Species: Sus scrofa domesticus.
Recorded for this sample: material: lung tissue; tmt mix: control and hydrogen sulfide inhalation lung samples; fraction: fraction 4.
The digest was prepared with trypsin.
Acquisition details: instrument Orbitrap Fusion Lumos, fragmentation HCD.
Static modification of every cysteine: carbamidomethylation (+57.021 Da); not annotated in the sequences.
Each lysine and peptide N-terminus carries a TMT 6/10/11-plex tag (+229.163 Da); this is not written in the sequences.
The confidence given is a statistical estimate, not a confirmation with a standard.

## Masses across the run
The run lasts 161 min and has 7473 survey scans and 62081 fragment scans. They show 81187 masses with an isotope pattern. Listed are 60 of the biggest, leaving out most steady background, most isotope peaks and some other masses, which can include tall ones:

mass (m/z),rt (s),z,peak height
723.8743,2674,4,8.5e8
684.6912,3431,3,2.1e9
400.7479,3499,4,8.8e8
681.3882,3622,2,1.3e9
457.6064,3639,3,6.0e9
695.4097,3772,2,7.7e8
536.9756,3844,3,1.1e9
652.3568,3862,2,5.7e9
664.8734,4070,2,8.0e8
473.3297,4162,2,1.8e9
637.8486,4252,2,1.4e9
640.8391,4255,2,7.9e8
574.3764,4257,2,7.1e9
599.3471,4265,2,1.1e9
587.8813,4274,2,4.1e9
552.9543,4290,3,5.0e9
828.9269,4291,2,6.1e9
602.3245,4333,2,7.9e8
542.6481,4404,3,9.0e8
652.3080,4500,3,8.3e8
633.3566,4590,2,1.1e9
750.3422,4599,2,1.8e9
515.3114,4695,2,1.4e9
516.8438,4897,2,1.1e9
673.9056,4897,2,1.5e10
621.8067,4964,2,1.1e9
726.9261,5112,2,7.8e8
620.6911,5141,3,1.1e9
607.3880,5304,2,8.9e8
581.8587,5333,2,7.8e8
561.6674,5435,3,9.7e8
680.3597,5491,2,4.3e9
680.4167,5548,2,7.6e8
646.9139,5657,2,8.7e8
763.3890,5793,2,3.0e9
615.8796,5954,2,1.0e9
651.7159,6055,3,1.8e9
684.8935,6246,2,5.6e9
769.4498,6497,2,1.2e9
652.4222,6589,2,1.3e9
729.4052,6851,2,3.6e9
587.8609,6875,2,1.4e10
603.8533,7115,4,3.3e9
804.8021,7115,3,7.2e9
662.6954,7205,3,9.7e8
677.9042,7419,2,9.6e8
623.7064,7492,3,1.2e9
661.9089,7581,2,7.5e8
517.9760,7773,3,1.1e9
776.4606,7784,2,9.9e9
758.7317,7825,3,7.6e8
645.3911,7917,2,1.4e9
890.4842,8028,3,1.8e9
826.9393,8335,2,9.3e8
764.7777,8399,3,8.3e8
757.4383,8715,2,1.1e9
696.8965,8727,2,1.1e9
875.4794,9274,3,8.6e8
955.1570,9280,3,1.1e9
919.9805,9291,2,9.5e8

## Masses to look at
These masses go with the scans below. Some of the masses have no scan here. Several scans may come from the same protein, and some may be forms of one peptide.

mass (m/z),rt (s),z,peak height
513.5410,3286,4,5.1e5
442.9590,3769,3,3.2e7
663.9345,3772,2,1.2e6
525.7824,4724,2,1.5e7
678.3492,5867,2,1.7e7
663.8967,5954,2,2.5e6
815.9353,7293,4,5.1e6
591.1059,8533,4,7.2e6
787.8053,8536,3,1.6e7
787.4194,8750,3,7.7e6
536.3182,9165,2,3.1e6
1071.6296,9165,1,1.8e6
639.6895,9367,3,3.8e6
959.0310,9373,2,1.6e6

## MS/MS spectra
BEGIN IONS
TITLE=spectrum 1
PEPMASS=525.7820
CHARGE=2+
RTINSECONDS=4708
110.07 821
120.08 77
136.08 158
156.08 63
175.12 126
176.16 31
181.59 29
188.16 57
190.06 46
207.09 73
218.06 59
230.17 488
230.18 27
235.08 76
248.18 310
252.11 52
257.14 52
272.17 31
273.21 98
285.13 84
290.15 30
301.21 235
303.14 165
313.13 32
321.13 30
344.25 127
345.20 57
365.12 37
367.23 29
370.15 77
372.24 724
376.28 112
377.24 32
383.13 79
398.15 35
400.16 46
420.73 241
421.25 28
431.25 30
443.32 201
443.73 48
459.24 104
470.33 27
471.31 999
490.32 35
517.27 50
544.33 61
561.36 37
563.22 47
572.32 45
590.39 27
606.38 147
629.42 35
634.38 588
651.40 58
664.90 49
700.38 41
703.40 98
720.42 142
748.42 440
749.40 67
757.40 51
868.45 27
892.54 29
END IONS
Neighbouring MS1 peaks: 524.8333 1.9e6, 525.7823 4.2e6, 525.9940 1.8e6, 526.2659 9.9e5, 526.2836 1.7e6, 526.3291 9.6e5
Sequence: AAVYNHF
ID confidence: 0.90
Assigned peaks:
b3	471.31
imm(H)	110.07
b2	372.24
b4	634.38
tag ion	230.17
b5	748.42
b1	301.21
a3	443.32
y2	303.14
imm(Y)	136.08
a4	606.38
a5	720.42
a2	344.25
a1	273.21
y2-H2O	285.13
imm(F)	120.08
internal NH	252.11
precursor-NH3(2+)	517.27
y4-NH3	563.22
y3-NH3	400.16
b6-NH3	868.45

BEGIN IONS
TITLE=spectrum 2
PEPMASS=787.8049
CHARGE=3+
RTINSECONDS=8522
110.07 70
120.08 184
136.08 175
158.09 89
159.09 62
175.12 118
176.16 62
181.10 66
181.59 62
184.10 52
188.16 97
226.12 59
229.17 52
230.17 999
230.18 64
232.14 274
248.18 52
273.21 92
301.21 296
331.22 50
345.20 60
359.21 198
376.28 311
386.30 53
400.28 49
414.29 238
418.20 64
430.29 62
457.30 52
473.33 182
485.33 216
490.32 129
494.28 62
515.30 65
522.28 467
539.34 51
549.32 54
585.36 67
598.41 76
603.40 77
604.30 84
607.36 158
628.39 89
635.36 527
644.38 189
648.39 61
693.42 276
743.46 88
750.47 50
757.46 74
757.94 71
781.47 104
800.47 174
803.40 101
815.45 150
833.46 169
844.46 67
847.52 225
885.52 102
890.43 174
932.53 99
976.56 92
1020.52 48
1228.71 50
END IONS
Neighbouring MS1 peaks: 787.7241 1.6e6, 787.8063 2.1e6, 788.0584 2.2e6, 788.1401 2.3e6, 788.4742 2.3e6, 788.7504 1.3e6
Sequence: ALALSDKLDEPFLNK
ID confidence: 0.99
Assigned peaks:
tag ion	230.17
y1	376.28
b1	301.21
b9(2+)	693.42
b2	414.29
y5	847.52
b3	485.33
imm(F)	120.08
b6	800.47
y2	490.32
y9(2+)	781.47
y6	976.56
a1	273.21
y3	603.40
b4	598.41
b10(2+)	757.94
a2	386.30
y4	750.47

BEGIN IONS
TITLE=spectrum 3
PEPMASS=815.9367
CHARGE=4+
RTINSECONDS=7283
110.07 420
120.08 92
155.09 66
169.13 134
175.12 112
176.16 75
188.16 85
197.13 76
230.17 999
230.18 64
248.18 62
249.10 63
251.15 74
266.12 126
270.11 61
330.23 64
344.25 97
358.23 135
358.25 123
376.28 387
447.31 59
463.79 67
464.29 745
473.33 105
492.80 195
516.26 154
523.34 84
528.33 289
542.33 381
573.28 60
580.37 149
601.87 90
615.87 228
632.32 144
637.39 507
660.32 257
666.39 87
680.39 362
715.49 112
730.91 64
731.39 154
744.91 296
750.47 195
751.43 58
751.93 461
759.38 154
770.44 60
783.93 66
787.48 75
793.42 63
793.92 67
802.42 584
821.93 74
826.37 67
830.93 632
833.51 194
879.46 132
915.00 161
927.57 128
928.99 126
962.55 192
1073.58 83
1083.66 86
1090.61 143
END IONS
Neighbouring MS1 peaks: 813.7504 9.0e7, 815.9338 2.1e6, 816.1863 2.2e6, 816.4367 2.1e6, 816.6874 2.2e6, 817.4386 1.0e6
Sequence: QKPDGVFEEN[+0.9840]GPVIHQEM[+15.9949]IGGFK
ID confidence: 0.98
Assigned peaks:
tag ion	230.17
b4(2+)	464.29
b11(2+)	830.93
b10(2+)	802.42
y4	637.39
imm(H)	110.07
y1	376.28
b6(2+)	542.33
b8(2+)	680.39
b9(2+)	744.91
b7(2+)	615.87
y5	750.47
b5(2+)	492.80
y6-CH4SO	833.51
y7-CH4SO	962.55
y3	580.37
y8-CH4SO	1090.61
b1	358.23
internal PV-CO	169.13
b12(2+)	879.46
b4	927.57
internal HQ	266.12
b13(2+)	928.99
b2(2+)	358.25
b2	715.49
imm(F)	120.08
b6	1083.66
y2	523.34
internal PV	197.13
b11-H2O(2+)	821.93
internal IH	251.15
b10-H2O(2+) M+1	793.92
a1	330.23
b10-H2O(2+)	793.42
internal PDG	270.11

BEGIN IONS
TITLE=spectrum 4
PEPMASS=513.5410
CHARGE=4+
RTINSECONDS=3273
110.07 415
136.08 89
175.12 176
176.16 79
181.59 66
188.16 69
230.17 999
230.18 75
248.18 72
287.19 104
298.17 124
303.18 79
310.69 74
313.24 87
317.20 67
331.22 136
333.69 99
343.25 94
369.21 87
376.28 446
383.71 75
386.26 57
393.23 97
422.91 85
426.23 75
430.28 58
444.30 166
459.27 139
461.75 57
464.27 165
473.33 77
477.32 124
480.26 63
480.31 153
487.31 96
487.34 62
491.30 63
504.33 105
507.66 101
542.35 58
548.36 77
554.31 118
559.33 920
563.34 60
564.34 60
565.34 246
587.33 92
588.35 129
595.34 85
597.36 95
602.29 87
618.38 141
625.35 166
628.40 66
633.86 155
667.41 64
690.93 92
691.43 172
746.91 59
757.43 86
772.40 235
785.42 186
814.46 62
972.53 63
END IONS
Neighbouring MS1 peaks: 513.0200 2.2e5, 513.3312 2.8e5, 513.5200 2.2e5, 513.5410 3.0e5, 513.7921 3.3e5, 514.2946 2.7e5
Sequence: TLDPEHKGQQGVQR
ID confidence: 0.99
Assigned peaks:
tag ion	230.17
b3	559.33
imm(H)	110.07
y8(2+)	565.34
y7	772.40
b5	785.42
y1	175.12
y9-NH3(2+)	625.35
b2	444.30
y9(2+)	633.86
y4	459.27
b1	331.22
y5	587.33
a5	757.43
y9(3+)	422.91
y2	303.18
y11(2+)	746.91
b6(2+)	461.75

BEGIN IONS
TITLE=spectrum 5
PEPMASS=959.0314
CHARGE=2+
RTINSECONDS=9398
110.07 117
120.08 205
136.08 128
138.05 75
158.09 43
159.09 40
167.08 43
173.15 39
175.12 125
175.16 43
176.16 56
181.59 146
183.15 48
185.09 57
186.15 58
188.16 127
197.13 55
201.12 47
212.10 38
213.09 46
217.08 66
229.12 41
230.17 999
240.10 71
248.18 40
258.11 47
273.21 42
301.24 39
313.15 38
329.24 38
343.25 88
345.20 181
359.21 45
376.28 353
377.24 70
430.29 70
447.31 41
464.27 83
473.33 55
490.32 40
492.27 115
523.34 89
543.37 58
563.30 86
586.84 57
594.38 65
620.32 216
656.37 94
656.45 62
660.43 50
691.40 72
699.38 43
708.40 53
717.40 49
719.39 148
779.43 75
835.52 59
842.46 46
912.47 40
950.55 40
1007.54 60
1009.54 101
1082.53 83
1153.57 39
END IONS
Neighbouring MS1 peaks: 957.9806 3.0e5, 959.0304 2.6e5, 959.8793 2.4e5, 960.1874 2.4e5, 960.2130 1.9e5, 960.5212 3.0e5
Sequence: DFAGVFTDAGLAFK
ID confidence: 0.99
Assigned peaks:
tag ion	230.17
y1	376.28
b4	620.32
imm(F)	120.08
b1	345.20
b5	719.39
b2	492.27
y2	523.34
b3	563.30
b8	1082.53
a2	464.27
a5	691.40
y3	594.38
y6	835.52
y7	950.55
b9	1153.57

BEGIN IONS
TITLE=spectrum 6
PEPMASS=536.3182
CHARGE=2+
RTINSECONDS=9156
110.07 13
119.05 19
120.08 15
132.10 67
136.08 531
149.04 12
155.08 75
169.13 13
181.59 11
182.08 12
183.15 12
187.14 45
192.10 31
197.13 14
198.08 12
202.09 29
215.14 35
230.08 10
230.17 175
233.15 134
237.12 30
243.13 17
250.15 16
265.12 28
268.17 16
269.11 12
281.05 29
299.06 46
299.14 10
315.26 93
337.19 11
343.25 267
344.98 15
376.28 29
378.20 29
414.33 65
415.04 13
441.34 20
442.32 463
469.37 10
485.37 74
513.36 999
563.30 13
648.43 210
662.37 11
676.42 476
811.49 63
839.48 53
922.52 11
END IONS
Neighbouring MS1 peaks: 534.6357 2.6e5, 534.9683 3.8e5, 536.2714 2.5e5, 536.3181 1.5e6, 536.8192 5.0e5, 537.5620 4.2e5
Sequence: LVAYYTL
ID confidence: 0.99
Assigned peaks:
b3	513.36
imm(Y)	136.08
b4	676.42
b2	442.32
b1	343.25
a4	648.43
tag ion	230.17
y2	233.15
a1	315.26
a3	485.37
y1	132.10
a2	414.33
a5	811.49
b5	839.48
y2-H2O	215.14
internal YT-CO	237.12
y3-H2O	378.20
internal YT	265.12
b6-H2O	922.52

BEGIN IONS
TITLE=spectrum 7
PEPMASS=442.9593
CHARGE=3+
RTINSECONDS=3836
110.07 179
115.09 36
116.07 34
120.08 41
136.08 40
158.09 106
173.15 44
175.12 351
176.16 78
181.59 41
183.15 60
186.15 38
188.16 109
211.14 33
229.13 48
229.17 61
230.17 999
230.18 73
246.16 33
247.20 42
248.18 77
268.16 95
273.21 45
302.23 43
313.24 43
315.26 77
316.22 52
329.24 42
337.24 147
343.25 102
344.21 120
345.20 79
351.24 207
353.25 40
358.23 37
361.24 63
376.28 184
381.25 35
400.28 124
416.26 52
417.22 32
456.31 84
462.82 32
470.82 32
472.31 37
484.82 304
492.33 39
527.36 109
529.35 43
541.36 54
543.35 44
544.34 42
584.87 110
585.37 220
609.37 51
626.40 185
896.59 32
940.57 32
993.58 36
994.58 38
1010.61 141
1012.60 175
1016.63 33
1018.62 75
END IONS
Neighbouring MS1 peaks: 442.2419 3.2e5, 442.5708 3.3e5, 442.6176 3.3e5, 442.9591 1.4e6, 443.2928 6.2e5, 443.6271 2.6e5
Sequence: NKPLGLAR
ID confidence: 0.99
Assigned peaks:
tag ion	230.17
y1	175.12
b5(2+)	484.82
b2(2+)	351.24
y6	626.40
b1	344.21
y1-NH3	158.09
internal PLG	268.16
b4(2+)	456.31
b6(2+)	541.36
y4	416.26
a1	316.22
y6-NH3	609.37
y2-NH3	229.13
y5	529.35
y7(2+)	492.33
internal PLGL	381.25
y2	246.16

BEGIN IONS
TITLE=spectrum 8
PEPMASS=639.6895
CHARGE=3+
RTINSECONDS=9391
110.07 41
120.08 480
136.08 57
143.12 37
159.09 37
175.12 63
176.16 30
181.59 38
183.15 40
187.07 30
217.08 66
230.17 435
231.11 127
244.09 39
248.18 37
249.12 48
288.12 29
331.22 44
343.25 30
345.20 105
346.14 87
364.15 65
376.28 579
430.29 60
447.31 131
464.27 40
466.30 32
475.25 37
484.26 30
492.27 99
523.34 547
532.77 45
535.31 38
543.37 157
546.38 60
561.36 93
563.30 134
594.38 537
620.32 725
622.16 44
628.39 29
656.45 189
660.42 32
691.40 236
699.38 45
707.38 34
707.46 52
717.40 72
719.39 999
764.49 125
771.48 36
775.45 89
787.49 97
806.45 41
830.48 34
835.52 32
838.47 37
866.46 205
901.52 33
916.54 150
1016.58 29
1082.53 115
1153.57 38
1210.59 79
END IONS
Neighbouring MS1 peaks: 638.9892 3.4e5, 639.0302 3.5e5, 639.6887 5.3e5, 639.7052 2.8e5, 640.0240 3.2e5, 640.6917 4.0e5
The same neutral mass as scan 5, at another charge and at about the same time. The peaks in common include that scan's b4, b5, b8, b9, y1, y2, y3 and y6.
Sequence: DFAGVFTDAGLAFK
ID confidence: 0.99
Assigned peaks:
b5	719.39
b4	620.32
y1	376.28
y2	523.34
y3	594.38
imm(F)	120.08
tag ion	230.17
a5	691.40
b6	866.46
b3	563.30
internal FT-H2O	231.11
y5	764.49
b8	1082.53
b1	345.20
b2	492.27
internal FTD-H2O	346.14
b10	1210.59
internal TD	217.08
internal FTD	364.15
y4	707.46
internal FT	249.12
a2	464.27
internal DAG	244.09
a3	535.31
b9	1153.57
a6	838.47
y6	835.52
internal DA	187.07
internal TDA	288.12

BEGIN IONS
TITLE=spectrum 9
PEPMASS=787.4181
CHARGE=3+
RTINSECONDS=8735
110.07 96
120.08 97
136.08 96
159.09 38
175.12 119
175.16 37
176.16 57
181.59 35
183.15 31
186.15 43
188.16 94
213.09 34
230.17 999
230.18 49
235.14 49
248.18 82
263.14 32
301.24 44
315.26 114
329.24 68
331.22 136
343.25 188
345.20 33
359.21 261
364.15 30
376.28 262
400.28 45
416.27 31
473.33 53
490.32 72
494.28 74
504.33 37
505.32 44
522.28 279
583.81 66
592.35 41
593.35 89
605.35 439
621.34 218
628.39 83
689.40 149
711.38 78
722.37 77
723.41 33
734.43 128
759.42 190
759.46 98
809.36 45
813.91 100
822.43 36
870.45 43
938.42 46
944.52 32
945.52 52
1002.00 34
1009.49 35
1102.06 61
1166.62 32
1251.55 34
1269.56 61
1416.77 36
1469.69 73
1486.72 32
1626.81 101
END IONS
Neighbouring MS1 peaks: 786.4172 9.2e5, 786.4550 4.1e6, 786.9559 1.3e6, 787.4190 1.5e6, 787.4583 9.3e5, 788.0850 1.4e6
Sequence: EYVLPSFEVQVEPSEK with a sodium ion in place of a proton (+21.982 Da) (unlocalised)
ID confidence: 0.90
Assigned peaks:
tag ion	230.17
b2	522.28
y1	376.28
b1	359.21
b3	621.34
y4	689.40
a1	331.22
b4	734.43
y12	1626.81
y12(2+)	813.91
imm(F)	120.08
imm(Y)	136.08
a3	593.35
a2	494.28
y8(2+)	583.81
y2	505.32
y13(2+)	870.45
y3	592.35
y8	1166.62
internal SFE	364.15

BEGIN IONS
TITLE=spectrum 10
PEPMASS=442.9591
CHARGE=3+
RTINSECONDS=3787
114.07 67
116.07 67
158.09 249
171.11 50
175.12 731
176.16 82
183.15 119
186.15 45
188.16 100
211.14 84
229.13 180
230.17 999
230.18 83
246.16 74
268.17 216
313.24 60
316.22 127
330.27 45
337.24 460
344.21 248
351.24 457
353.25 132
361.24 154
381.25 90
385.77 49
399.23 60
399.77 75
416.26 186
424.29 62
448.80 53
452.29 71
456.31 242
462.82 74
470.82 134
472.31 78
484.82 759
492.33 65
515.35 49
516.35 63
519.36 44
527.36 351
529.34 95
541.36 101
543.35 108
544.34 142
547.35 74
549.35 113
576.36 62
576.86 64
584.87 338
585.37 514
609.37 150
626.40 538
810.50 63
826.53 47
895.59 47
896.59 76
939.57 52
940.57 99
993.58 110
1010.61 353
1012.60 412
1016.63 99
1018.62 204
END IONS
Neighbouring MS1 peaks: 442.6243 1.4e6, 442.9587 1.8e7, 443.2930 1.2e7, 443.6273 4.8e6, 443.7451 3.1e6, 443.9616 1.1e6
Same precursor as scan 7. The peaks in common include scan 7's b5(2+), b6(2+), y1, y2, y4, y5, y6 and y7(2+).
Sequence: NKPLGLAR
ID confidence: 0.99
Assigned peaks:
tag ion	230.17
b5(2+)	484.82
y1	175.12
y6	626.40
b2(2+)	351.24
y1-NH3	158.09
b1	344.21
b4(2+)	456.31
internal PLG	268.17
y4	416.26
y2-NH3	229.13
y6-NH3	609.37
a1	316.22
b6(2+)	541.36
y5	529.34
internal PLGL	381.25
b3(2+)	399.77
y2	246.16
internal PLGLA	452.29
y7(2+)	492.33
y4-NH3	399.23

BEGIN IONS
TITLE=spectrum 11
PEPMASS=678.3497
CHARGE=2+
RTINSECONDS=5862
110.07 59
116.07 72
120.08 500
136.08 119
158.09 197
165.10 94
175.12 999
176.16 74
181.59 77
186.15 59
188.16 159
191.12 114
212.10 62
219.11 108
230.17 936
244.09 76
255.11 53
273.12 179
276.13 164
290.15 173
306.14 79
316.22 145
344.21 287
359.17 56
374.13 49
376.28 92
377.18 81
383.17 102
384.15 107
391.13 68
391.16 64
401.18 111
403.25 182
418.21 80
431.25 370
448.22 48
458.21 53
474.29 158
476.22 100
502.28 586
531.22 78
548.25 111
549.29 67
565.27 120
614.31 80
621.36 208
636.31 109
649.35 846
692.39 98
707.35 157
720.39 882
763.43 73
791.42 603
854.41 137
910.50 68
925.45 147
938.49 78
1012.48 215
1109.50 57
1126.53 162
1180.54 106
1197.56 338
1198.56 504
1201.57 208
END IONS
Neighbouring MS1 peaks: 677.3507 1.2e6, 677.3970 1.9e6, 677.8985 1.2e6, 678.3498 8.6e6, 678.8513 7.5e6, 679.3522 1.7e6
Sequence: NSAFAAFQDR
ID confidence: 0.99
Assigned peaks:
y1	175.12
tag ion	230.17
b5	720.39
b4	649.35
b6	791.42
b3	502.28
imm(F)	120.08
b2	431.25
b1	344.21
y9	1012.48
a4	621.36
y1-NH3	158.09
a2	403.25
y2-NH3	273.12
y2	290.15
internal FQ	276.13
a3	474.29
y6	707.35
y8	925.45
a1	316.22
y7	854.41
y4	565.27
internal AF-CO	191.12
y4-NH3	548.25
y3-NH3	401.18
y5	636.31
internal AF	219.11
a5	692.39
internal SAFA	377.18
y3	418.21
internal SAF	306.14
b7	938.49
internal QD	244.09
a6	763.43
a7	910.50
internal FQD	391.16

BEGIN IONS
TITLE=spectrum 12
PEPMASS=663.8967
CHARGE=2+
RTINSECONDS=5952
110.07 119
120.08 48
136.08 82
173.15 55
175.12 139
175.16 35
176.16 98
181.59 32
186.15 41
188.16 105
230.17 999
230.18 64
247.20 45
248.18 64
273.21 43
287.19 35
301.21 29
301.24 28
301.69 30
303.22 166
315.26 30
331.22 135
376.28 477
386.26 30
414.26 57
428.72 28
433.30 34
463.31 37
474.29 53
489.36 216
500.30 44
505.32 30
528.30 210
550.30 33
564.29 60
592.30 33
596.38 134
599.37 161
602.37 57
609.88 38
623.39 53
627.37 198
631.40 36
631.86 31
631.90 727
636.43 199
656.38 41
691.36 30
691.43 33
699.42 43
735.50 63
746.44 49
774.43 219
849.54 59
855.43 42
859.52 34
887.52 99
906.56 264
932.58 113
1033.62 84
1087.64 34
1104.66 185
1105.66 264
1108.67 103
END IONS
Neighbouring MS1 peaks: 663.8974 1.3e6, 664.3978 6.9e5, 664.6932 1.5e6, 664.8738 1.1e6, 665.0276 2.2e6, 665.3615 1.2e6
Sequence: TM[+15.9949]NVFLK
ID confidence: 0.99
Assigned peaks:
tag ion	230.17
precursor-CH4SO(2+)	631.90
y1	376.28
b5-CH4SO	774.43
y2	489.36
b3-CH4SO	528.30
y3	636.43
b4-CH4SO	627.37
a1	303.22
b1	331.22
y6-CH4SO	932.58
b6-CH4SO	887.52
y4	735.50
y5	849.54
b2-CH4SO	414.26
imm(F)	120.08
b3	592.30
b4	691.36

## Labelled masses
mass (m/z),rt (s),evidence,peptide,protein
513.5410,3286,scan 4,TLDPEHKGQQGVQR,C3
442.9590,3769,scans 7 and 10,NKPLGLAR,C3
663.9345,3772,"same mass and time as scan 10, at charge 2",NKPLGLAR,C3
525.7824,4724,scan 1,AAVYNHF,C3
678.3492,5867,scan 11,NSAFAAFQDR,C3
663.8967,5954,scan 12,TM[+15.9949]NVFLK,C3
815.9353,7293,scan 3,QKPDGVFEEN[+0.9840]GPVIHQEM[+15.9949]IGGFK,C3
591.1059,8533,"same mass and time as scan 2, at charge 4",ALALSDKLDEPFLNK,C3
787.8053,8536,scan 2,ALALSDKLDEPFLNK,C3
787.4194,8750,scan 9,EYVLPSFEVQVEPSEK + a sodium ion in place of a proton (+21.982 Da) (site open),C3
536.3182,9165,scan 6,LVAYYTL,C3
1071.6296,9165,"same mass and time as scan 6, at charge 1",LVAYYTL,C3
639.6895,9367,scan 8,DFAGVFTDAGLAFK,C3
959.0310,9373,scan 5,DFAGVFTDAGLAFK,C3

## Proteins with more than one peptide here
- Scans 1, 2, 3, 4, 5, 6, 7, 8, 9, 10, 11 and 12: 10 peptides of Complement C3 (C3, P01025). These scans cover residues 225-240, 529-535, 632-645, 739-746, 788-794, 912-918, 944-957, 1061-1070, 1110-1132 and 1193-1207 of its 1661 residues.